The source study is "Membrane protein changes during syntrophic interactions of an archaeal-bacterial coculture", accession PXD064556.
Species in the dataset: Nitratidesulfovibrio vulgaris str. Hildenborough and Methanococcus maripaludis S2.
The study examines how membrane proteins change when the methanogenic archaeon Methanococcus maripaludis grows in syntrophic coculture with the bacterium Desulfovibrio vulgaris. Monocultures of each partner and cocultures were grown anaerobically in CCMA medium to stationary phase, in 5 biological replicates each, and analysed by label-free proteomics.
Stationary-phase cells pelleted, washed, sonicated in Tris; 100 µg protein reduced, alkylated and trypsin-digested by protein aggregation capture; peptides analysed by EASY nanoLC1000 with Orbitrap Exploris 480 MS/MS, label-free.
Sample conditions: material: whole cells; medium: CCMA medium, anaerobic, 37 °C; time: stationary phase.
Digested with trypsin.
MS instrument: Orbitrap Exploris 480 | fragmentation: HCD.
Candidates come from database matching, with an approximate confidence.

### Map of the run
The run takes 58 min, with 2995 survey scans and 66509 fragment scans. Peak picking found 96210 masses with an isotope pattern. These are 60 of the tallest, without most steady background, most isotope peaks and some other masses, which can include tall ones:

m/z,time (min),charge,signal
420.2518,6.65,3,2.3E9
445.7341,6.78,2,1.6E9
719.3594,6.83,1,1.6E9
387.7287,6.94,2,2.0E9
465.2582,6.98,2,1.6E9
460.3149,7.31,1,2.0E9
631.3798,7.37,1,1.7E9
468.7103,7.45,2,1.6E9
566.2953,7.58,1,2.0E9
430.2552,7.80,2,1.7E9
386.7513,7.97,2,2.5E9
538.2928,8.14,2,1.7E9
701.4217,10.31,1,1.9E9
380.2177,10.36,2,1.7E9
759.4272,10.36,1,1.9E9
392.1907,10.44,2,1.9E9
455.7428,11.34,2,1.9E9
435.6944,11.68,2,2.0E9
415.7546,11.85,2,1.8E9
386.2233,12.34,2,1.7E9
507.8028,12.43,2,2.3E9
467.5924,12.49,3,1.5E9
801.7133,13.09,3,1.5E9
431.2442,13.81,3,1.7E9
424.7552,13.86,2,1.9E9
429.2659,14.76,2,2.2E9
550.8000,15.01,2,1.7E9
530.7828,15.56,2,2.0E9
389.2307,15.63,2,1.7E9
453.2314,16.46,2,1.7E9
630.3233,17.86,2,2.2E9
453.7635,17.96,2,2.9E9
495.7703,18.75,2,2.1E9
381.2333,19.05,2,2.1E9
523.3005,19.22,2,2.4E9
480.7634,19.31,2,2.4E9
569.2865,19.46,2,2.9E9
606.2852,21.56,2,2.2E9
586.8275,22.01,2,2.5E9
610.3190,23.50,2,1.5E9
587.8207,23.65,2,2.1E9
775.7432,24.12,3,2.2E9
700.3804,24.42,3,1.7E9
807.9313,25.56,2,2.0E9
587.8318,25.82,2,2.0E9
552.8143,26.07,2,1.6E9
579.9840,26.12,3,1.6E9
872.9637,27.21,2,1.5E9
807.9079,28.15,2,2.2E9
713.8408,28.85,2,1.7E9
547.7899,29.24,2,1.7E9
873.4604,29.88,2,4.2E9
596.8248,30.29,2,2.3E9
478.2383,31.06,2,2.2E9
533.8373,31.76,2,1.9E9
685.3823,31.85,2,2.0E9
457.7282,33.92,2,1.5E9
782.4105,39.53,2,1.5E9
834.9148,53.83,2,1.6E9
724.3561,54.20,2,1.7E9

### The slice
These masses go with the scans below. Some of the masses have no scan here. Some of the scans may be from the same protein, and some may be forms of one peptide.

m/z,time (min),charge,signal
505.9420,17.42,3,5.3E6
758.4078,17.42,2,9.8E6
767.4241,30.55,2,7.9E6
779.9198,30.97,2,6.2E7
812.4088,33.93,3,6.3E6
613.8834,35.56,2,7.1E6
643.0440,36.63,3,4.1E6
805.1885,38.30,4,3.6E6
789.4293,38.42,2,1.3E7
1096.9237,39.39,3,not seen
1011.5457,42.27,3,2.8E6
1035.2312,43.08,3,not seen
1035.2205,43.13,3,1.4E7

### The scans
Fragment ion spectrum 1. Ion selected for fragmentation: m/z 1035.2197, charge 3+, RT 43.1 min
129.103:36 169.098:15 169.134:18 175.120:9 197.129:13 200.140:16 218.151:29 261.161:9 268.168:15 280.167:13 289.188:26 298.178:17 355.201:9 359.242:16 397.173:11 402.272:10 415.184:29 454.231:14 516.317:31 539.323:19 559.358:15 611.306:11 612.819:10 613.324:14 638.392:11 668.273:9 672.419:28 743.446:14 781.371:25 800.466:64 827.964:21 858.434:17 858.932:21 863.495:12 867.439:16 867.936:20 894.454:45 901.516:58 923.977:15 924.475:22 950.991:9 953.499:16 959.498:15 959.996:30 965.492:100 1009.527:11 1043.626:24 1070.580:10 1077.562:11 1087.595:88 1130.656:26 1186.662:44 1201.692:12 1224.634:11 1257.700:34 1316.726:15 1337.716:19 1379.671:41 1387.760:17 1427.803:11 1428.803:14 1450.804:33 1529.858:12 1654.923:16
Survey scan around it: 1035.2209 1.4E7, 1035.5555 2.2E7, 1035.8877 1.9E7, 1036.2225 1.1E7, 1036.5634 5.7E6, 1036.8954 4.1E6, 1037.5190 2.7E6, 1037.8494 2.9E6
Ranked matches:
#1 GENVMHLLAPSTEPVTGLAVWTGAGVNIAKA (0.99)
Labelled peaks: 218.15 -> y2, 289.19 -> y3, 402.27 -> y4, 516.32 -> y5, 743.45 -> y8, 800.47 -> y9, 901.52 -> y10, 1087.60 -> y11, 1186.66 -> y12, 1257.70 -> y13, 1427.80 -> y15, 781.37 -> b7, 894.45 -> b8, 965.49 -> b9, 1379.67 -> b13, 867.44 -> b17(2+), 923.98 -> b18(2+), 959.50 -> b19(2+), 200.14 -> y2-18, 858.43 -> b17-18(2+), 169.10 -> int. AP, 169.13 -> int. PV-28, 197.13 -> int. PV, 280.17 -> int. PVT-18, 298.18 -> int. PVT, 355.20 -> int. PVTG, 415.18 -> int. PSTE, 539.32 -> int. PVTGLA, 611.31 -> int. PSTEPV, 858.93 -> b17-18(2+) isotope, 867.94 -> b17(2+) isotope, 924.48 -> b18(2+) isotope, 960.00 -> b19(2+) isotope, 1428.80 -> y15 isotope
Probable co-eluting peptide: LFIGTGKYGTDALIPAVADASGSQVITVALR (3+), giving 175.12 -> y1, 261.16 -> b2, 359.24 -> y3, 559.36 -> y5, 1043.63 -> y10, 1130.66 -> y11, 1201.69 -> y12, 1224.63 -> b12, 1316.73 -> y13, 1337.72 -> b13, 1387.76 -> y14, 1450.80 -> b14, 1654.92 -> y17

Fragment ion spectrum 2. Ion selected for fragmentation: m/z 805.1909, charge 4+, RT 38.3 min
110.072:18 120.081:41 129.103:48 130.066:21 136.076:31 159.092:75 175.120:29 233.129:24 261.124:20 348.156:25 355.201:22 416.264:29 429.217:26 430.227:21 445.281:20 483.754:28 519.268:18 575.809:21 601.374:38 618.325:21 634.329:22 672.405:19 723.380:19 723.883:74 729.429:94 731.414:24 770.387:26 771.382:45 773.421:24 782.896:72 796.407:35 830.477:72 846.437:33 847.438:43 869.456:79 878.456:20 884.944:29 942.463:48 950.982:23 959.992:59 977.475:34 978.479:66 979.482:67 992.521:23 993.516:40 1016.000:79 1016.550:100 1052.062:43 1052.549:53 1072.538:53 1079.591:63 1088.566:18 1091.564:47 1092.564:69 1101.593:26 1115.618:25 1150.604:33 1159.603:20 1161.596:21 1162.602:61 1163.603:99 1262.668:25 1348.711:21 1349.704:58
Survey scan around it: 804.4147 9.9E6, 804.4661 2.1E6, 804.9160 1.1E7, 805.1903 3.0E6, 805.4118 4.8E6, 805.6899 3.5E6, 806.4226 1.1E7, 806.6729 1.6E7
Ranked matches:
#1 GKGENVMHLLAPSTEPVTGLAVWTGAGVNIAK (0.90)
Labelled peaks: 445.28 -> y4, 601.37 -> y6, 672.41 -> y7, 729.43 -> y8, 830.48 -> y9, 1016.55 -> y10, 1115.62 -> y11, 992.52 -> y29(3+), 483.75 -> b9(2+), 1079.59 -> b10, 1150.60 -> b11, 575.81 -> b11(2+), 782.90 -> b15(2+), 959.99 -> b19(2+), 1052.06 -> b21(2+), 1101.59 -> b22(2+), 129.10 -> y1-18, 950.98 -> b19-18(2+), 1092.56 -> b22-18(2+), 355.20 -> int. PVTG, 110.07 -> imm H, 159.09 -> imm W
Probable co-eluting peptide: YPSVALMDLSDGLAR (2+), giving 175.12 -> y1, 261.12 -> b2, 348.16 -> b3, 416.26 -> y4, 618.33 -> y6, 731.41 -> y7, 846.44 -> y8, 977.48 -> y9, 1161.60 -> y11

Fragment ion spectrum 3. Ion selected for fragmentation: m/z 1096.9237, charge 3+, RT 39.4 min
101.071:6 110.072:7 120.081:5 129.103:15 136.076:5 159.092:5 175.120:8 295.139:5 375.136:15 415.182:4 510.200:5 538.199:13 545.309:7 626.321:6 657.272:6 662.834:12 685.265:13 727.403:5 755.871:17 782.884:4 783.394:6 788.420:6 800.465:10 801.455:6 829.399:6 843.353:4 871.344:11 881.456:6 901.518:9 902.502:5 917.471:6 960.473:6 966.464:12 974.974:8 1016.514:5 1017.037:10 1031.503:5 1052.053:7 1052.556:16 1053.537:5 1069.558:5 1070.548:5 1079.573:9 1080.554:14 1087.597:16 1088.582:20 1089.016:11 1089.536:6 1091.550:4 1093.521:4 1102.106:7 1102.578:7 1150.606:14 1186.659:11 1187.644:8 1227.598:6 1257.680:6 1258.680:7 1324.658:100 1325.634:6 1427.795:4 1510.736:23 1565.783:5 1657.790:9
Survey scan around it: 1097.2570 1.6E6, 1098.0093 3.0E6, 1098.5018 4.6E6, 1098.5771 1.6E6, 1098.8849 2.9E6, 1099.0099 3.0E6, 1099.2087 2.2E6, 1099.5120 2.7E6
Against scan 2, this peptide measures about 71.01 Da heavier. The peaks in common include scan 2's b10, b11, b15(2+) and b21(2+). Moved by the same mass: that scan's y11 to 1186.66 (y12 here).
Ranked matches:
#1 GKGENVMHLLAPSTEPVTGLAVWTGAGVNIAKA (0.90)
Labelled peaks: 800.47 -> y9, 901.52 -> y10, 1087.60 -> y11, 1186.66 -> y12, 1257.68 -> y13, 1427.80 -> y15, 966.46 -> b9, 1079.57 -> b10, 1150.61 -> b11, 782.88 -> b15(2+), 1016.51 -> b20(2+), 1052.05 -> b21(2+), 1069.56 -> y11-18, 1070.55 -> y11-17, 415.18 -> int. PSTE, 110.07 -> imm H, 159.09 -> imm W, 1052.56 -> b21(2+) isotope, 1258.68 -> y13 isotope

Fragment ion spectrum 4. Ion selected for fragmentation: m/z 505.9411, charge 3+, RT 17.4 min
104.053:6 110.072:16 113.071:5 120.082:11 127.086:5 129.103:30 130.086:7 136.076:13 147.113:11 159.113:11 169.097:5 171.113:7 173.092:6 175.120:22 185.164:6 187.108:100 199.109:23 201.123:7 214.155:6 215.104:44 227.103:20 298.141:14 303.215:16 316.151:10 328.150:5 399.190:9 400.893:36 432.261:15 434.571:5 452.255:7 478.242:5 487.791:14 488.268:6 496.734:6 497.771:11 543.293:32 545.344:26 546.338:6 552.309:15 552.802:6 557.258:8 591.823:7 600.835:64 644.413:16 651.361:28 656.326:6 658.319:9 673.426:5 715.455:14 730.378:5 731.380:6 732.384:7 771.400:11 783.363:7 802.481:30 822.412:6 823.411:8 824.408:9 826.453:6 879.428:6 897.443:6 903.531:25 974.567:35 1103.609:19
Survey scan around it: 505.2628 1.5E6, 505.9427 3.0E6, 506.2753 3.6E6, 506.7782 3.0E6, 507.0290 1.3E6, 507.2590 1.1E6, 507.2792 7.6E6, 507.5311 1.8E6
Ranked matches:
#1 DVTPEATSAVIEKR (0.99)
Labelled peaks: 175.12 -> y1, 303.22 -> y2, 432.26 -> y3, 545.34 -> y4, 644.41 -> y5, 715.46 -> y6, 802.48 -> y7, 903.53 -> y8, 974.57 -> y9, 487.79 -> y9(2+), 1103.61 -> y10, 552.31 -> y10(2+), 600.84 -> y11(2+), 400.89 -> y11(3+), 651.36 -> y12(2+), 215.10 -> b2, 316.15 -> b3, 298.14 -> b3-18, 783.36 -> b8-18, 187.11 -> a2, 171.11 -> int. AV, 173.09 -> int. AT, 199.11 -> int. TP, 201.12 -> int. VT, 227.10 -> int. PE, 328.15 -> int. TPE, 399.19 -> int. TPEA, 557.26 -> int. PEATSA

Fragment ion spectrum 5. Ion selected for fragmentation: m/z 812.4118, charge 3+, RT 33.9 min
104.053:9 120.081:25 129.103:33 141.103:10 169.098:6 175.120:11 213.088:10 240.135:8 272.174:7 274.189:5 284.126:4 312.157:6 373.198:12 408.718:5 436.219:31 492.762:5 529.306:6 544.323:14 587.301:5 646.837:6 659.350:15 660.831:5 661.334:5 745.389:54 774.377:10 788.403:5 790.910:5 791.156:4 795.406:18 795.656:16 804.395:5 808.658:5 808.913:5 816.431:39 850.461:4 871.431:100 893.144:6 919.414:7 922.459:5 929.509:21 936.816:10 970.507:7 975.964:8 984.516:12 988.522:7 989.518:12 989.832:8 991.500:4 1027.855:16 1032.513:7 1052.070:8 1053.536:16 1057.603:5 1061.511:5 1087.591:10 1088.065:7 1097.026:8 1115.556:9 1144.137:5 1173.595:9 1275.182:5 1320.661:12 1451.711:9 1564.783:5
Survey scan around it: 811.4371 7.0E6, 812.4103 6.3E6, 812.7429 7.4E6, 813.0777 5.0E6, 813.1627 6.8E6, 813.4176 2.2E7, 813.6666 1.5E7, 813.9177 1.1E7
Ranked matches:
#1 ESIPLRYEQGFMLPDDGAQLR (0.99)
Labelled peaks: 175.12 -> y1, 544.32 -> y5, 659.35 -> y6, 774.38 -> y7, 871.43 -> y8, 436.22 -> y8(2+), 984.52 -> y9, 492.76 -> y9(2+), 1115.56 -> y10, 1053.54 -> y18(2+), 988.52 -> b8, 1173.60 -> b10, 587.30 -> b10(2+), 1320.66 -> b11, 660.83 -> b11(2+), 1451.71 -> b12, 1564.78 -> b13, 312.16 -> b3-18, 970.51 -> b8-18, 213.09 -> int. PD, 104.05 -> imm M, 120.08 -> imm F, 661.33 -> b11(2+) isotope
Probable co-eluting peptide: APDGTMQDFLAGENRYALLEKIAPEESKR (4+), giving 169.10 -> b2, 284.13 -> b3, 745.39 -> y6, 929.51 -> y8, 1057.60 -> y9

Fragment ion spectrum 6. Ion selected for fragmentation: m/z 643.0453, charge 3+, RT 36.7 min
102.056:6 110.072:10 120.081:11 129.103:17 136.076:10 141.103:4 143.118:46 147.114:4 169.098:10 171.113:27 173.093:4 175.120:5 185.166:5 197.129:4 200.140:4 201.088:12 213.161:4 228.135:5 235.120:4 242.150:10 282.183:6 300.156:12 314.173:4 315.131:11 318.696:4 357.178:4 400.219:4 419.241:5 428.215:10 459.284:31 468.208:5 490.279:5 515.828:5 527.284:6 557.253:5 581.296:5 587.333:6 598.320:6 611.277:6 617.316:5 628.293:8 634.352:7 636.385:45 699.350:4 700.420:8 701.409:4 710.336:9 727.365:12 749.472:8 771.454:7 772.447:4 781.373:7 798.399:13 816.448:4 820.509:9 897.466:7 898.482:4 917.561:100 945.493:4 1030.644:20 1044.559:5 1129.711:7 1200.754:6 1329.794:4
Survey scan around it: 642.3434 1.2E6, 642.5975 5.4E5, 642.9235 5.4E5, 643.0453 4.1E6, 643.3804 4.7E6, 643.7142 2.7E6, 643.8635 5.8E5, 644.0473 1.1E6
Ranked matches:
#1 AVAENLEAVLPALPHALAK (0.99)
Labelled peaks: 147.11 -> y1, 636.39 -> y6, 318.70 -> y6(2+), 749.47 -> y7, 820.51 -> y8, 917.56 -> y9, 459.28 -> y9(2+), 1030.64 -> y10, 515.83 -> y10(2+), 1129.71 -> y11, 1200.75 -> y12, 1329.79 -> y13, 171.11 -> b2, 242.15 -> b3, 598.32 -> b6, 727.37 -> b7, 798.40 -> b8, 897.47 -> b9, 129.10 -> y1-18, 200.14 -> y2-18, 468.21 -> b5-17, 581.30 -> b6-17, 710.34 -> b7-17, 781.37 -> b8-17, 143.12 -> a2, 141.10 -> int. PA-28, 169.10 -> int. PA, 173.09 -> int. AE-28, 185.17 -> int. VL-28, 201.09 -> int. AE, 213.16 -> int. VL, 228.14 -> int. NL, 235.12 -> int. PH, 282.18 -> int. LPA, 300.16 -> int. VAE, 314.17 -> int. LEA, 315.13 -> int. AEN, 357.18 -> int. ENL, 419.24 -> int. ALPH, 428.22 -> int. AENL, 490.28 -> int. PHALA, 587.33 -> int. PALPHA, 102.06 -> imm E, 110.07 -> imm H

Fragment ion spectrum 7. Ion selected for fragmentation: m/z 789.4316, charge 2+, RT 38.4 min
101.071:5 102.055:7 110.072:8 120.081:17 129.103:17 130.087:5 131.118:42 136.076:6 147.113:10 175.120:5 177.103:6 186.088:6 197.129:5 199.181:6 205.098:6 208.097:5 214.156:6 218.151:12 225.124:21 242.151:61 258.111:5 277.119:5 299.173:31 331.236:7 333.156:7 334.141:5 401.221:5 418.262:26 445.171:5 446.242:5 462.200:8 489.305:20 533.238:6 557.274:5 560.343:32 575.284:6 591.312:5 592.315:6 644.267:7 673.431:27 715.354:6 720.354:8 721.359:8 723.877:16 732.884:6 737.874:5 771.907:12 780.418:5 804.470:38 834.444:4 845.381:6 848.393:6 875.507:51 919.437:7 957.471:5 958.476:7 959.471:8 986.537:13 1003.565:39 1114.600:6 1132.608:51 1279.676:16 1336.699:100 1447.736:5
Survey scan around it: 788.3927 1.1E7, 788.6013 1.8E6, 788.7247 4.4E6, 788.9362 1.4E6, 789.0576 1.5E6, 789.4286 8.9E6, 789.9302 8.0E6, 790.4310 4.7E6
Ranked matches:
#1 LQGFEQAMLAASLAK (0.90)
Labelled peaks: 147.11 -> y1, 218.15 -> y2, 331.24 -> y3, 489.31 -> y5, 560.34 -> y6, 673.43 -> y7, 804.47 -> y8, 875.51 -> y9, 1003.57 -> y10, 1132.61 -> y11, 1279.68 -> y12, 1336.70 -> y13, 732.88 -> y14(2+), 242.15 -> b2, 299.17 -> b3, 446.24 -> b4, 575.28 -> b5, 129.10 -> y1-18, 130.09 -> y1-17, 986.54 -> y10-17, 1114.60 -> y11-18, 1447.74 -> y14-17, 723.88 -> y14-18(2+), 225.12 -> b2-17, 557.27 -> b5-18, 214.16 -> a2, 780.42 -> precursor-18(2+), 177.10 -> int. GF-28, 186.09 -> int. QG, 205.10 -> int. GF, 258.11 -> int. EQ, 277.12 -> int. FE, 333.16 -> int. QGF, 334.14 -> int. GFE, 462.20 -> int. QGFE, 101.07 -> imm Q, 102.06 -> imm E, 120.08 -> imm F

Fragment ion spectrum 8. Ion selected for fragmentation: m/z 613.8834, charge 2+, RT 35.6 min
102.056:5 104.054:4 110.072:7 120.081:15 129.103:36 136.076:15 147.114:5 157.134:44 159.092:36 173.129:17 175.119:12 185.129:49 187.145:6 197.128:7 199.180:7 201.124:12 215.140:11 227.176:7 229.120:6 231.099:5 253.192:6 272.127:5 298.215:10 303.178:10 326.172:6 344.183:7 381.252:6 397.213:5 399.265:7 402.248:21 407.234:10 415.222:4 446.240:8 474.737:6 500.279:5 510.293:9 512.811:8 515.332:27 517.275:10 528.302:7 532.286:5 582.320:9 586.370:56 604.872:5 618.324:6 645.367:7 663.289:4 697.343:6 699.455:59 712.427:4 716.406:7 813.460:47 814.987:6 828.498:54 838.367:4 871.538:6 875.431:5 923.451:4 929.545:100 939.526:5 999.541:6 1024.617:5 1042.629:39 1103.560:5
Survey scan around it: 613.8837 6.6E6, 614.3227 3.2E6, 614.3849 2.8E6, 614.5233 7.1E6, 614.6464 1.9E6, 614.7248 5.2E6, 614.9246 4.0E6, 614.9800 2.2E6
Ranked matches:
#1 ALLTELALVQR (0.99)
Labelled peaks: 175.12 -> y1, 303.18 -> y2, 402.25 -> y3, 515.33 -> y4, 586.37 -> y5, 699.46 -> y6, 828.50 -> y7, 929.55 -> y8, 1042.63 -> y9, 185.13 -> b2, 298.22 -> b3, 399.27 -> b4, 528.30 -> b5, 712.43 -> b7, 1024.62 -> y9-18, 512.81 -> y9-18(2+), 381.25 -> b4-18, 510.29 -> b5-18, 157.13 -> a2, 604.87 -> precursor-18(2+), 187.15 -> int. LT-28, 197.13 -> int. LT-18, 199.18 -> int. LL-28, 215.14 -> int. LT, 227.18 -> int. LL, 231.10 -> int. TE, 326.17 -> int. LTE-18, 344.18 -> int. LTE, 415.22 -> int. TELA, 102.06 -> imm E

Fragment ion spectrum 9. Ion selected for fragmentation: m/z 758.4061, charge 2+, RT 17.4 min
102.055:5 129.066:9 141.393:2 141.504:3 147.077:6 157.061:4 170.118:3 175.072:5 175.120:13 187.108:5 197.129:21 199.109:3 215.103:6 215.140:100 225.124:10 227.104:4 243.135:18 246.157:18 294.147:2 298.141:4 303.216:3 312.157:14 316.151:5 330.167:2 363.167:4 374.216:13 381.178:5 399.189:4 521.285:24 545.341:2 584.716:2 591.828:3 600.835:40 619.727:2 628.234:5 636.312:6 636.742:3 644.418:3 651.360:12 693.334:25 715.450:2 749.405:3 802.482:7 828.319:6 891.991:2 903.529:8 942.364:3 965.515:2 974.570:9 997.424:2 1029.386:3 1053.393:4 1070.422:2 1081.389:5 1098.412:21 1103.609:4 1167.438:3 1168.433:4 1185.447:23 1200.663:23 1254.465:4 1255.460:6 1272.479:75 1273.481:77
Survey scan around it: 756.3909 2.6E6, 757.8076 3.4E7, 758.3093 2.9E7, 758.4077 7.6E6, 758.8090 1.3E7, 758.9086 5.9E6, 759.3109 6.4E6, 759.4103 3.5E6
The same neutral mass as scan 4, in a different charge state and at about the same time. Recurring here: that scan's y4, y6, y7, y8, y9, y10, y11(2+) and y12(2+).
Ranked matches:
#1 DVTPEATSAVIEKR (0.99)
Labelled peaks: 175.12 -> y1, 303.22 -> y2, 545.34 -> y4, 715.45 -> y6, 802.48 -> y7, 903.53 -> y8, 974.57 -> y9, 1103.61 -> y10, 1200.66 -> y11, 600.84 -> y11(2+), 651.36 -> y12(2+), 215.10 -> b2, 316.15 -> b3, 591.83 -> y11-18(2+), 298.14 -> b3-18, 187.11 -> a2, 749.41 -> precursor-18(2+), 399.19 -> int. TPEA, 102.06 -> imm E

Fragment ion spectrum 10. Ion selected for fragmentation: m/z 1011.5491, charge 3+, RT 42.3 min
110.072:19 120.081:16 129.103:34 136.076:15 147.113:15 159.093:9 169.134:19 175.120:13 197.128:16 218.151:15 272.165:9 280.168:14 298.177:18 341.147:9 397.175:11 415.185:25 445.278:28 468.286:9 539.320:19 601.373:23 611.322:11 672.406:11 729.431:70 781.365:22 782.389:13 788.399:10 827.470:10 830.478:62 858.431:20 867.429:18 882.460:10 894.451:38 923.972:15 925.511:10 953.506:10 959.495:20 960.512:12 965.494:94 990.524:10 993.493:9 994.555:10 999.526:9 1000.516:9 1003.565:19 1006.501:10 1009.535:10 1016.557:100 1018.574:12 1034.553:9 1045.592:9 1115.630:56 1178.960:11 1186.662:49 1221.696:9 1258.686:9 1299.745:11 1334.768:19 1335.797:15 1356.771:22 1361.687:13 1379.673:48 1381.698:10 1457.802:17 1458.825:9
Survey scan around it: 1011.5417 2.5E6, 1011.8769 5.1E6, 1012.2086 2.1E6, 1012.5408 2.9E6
Against scan 1, the neutral mass is about 71.01 Da lighter. The peaks in common include scan 1's b7, b8, b9, b13, b17(2+), b18(2+) and b19(2+). Shifted by that mass: that scan's y12 to 1115.63 (y11 here), y13 to 1186.66 (y12 here), y15 to 1356.77 (y14 here).
Ranked matches:
#1 GENVMHLLAPSTEPVTGLAVWTGAGVNIAK (0.90)
Labelled peaks: 147.11 -> y1, 218.15 -> y2, 445.28 -> y4, 601.37 -> y6, 672.41 -> y7, 729.43 -> y8, 830.48 -> y9, 1016.56 -> y10, 1115.63 -> y11, 1186.66 -> y12, 1299.75 -> y13, 1356.77 -> y14, 1457.80 -> y15, 827.47 -> y17(2+), 1034.55 -> y21(2+), 781.37 -> b7, 894.45 -> b8, 965.49 -> b9, 1379.67 -> b13, 788.40 -> b15(2+), 867.43 -> b17(2+), 923.97 -> b18(2+), 959.50 -> b19(2+), 129.10 -> y1-18, 999.53 -> y10-17, 858.43 -> b17-18(2+), 1000.52 -> b20-17(2+), 169.13 -> int. PV-28, 197.13 -> int. PV, 280.17 -> int. PVT-18, 298.18 -> int. PVT, 415.19 -> int. PSTE, 468.29 -> int. PVTGL, 539.32 -> int. PVTGLA, 110.07 -> imm H, 159.09 -> imm W

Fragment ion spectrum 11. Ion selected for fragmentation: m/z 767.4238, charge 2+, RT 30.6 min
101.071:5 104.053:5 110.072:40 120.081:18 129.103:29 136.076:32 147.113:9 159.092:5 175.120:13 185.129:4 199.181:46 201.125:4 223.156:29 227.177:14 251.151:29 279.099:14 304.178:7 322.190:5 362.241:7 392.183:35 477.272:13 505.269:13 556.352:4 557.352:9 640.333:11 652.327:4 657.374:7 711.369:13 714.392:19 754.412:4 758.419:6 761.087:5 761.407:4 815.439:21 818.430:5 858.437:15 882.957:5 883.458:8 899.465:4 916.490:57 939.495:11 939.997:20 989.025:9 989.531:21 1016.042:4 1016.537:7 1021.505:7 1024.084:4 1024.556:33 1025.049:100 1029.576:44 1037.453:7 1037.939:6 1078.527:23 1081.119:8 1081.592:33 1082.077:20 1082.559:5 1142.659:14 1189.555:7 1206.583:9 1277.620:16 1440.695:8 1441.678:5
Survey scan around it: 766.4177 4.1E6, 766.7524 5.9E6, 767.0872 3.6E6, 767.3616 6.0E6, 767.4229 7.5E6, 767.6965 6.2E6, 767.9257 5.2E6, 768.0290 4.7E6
Ranked matches:
#1 YDIIITTGGTGLGPR (0.99)
Labelled peaks: 175.12 -> y1, 657.37 -> y7, 714.39 -> y8, 815.44 -> y9, 916.49 -> y10, 1029.58 -> y11, 1142.66 -> y12, 279.10 -> b2, 392.18 -> b3, 505.27 -> b4, 899.47 -> y10-17, 758.42 -> precursor-18(2+), 136.08 -> imm Y
Probable co-eluting peptide: IIGDNTDMYAQGYFAYDSKK (3+), giving 147.11 -> y1, 227.18 -> b2, 362.24 -> y3, 477.27 -> y4, 640.33 -> y5, 711.37 -> y6, 858.44 -> y7, 1021.51 -> y8, 1078.53 -> y9, 1206.58 -> y10, 1277.62 -> y11, 1440.70 -> y12

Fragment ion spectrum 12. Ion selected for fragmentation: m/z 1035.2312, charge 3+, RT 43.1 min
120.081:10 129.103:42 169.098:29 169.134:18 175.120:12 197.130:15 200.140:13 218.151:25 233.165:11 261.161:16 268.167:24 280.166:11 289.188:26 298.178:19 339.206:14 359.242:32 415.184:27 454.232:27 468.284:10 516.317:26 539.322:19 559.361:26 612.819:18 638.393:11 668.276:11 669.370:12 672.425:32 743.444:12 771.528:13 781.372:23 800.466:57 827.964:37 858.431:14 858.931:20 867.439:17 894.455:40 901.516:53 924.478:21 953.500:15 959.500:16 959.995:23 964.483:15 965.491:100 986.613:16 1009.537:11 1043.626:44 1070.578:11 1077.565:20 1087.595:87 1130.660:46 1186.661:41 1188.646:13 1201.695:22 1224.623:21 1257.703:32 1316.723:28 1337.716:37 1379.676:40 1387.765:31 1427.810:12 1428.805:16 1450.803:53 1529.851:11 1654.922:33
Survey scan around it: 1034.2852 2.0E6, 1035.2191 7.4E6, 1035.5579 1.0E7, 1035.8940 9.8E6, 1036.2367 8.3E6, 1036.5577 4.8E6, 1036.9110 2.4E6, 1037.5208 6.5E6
The same precursor as scan 1 and at about the same time. The peaks in common include scan 1's y5, y8, y9, y10, y11, y12, y13 and y15.
Ranked matches:
#1 GENVMHLLAPSTEPVTGLAVWTGAGVNIAKA (0.90)
Labelled peaks: 218.15 -> y2, 289.19 -> y3, 516.32 -> y5, 743.44 -> y8, 800.47 -> y9, 901.52 -> y10, 1087.60 -> y11, 1186.66 -> y12, 1257.70 -> y13, 1427.81 -> y15, 781.37 -> b7, 894.46 -> b8, 965.49 -> b9, 1379.68 -> b13, 867.44 -> b17(2+), 959.50 -> b19(2+), 200.14 -> y2-18, 1070.58 -> y11-17, 858.43 -> b17-18(2+), 169.10 -> int. AP, 169.13 -> int. PV-28, 197.13 -> int. PV, 280.17 -> int. PVT-18, 298.18 -> int. PVT, 415.18 -> int. PSTE, 468.28 -> int. PVTGL, 539.32 -> int. PVTGLA, 858.93 -> b17-18(2+) isotope, 960.00 -> b19(2+) isotope, 1428.81 -> y15 isotope
Probable co-eluting peptide: LFIGTGKYGTDALIPAVADASGSQVITVALR (3+), giving 175.12 -> y1, 261.16 -> b2, 359.24 -> y3, 559.36 -> y5, 1043.63 -> y10, 1130.66 -> y11, 1201.70 -> y12, 1316.72 -> y13, 1337.72 -> b13, 1387.77 -> y14, 1450.80 -> b14, 1654.92 -> y17

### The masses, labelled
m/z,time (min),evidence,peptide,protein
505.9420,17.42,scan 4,DVTPEATSAVIEKR,Molybdopterin adenylyltransferase (Q72DF8)
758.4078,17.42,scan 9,DVTPEATSAVIEKR,Molybdopterin adenylyltransferase (Q72DF8)
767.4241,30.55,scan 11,YDIIITTGGTGLGPR,Molybdopterin adenylyltransferase (Q72DF8)
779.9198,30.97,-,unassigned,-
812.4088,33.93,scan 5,ESIPLRYEQGFMLPDDGAQLR,Molybdopterin adenylyltransferase (Q72DF8)
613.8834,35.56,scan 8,ALLTELALVQR,Molybdopterin adenylyltransferase (Q72DF8)
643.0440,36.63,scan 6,AVAENLEAVLPALPHALAK,Molybdopterin adenylyltransferase (Q72DF8)
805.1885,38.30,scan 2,GKGENVMHLLAPSTEPVTGLAVWTGAGVNIAK,qrcB
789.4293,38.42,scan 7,LQGFEQAMLAASLAK,Molybdopterin adenylyltransferase (Q72DF8)
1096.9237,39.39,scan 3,GKGENVMHLLAPSTEPVTGLAVWTGAGVNIAKA,qrcB
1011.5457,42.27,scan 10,GENVMHLLAPSTEPVTGLAVWTGAGVNIAK,qrcB
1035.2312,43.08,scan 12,GENVMHLLAPSTEPVTGLAVWTGAGVNIAKA,qrcB
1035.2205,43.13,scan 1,GENVMHLLAPSTEPVTGLAVWTGAGVNIAKA,qrcB

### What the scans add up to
- Scans 1, 2, 3, 10 and 12: 4 peptides of Menaquinone reductase, molybdopterin-binding-like subunit (qrcB, Q72E84, Nitratidesulfovibrio vulgaris). These scans cover residues 659-691 of its 691 residues.
- Scans 4, 5, 6, 7, 8, 9 and 11: 6 peptides of Molybdopterin adenylyltransferase (DVU_0971, Q72DF8, Nitratidesulfovibrio vulgaris). These scans cover residues 36-111 and 139-157 of its 168 residues.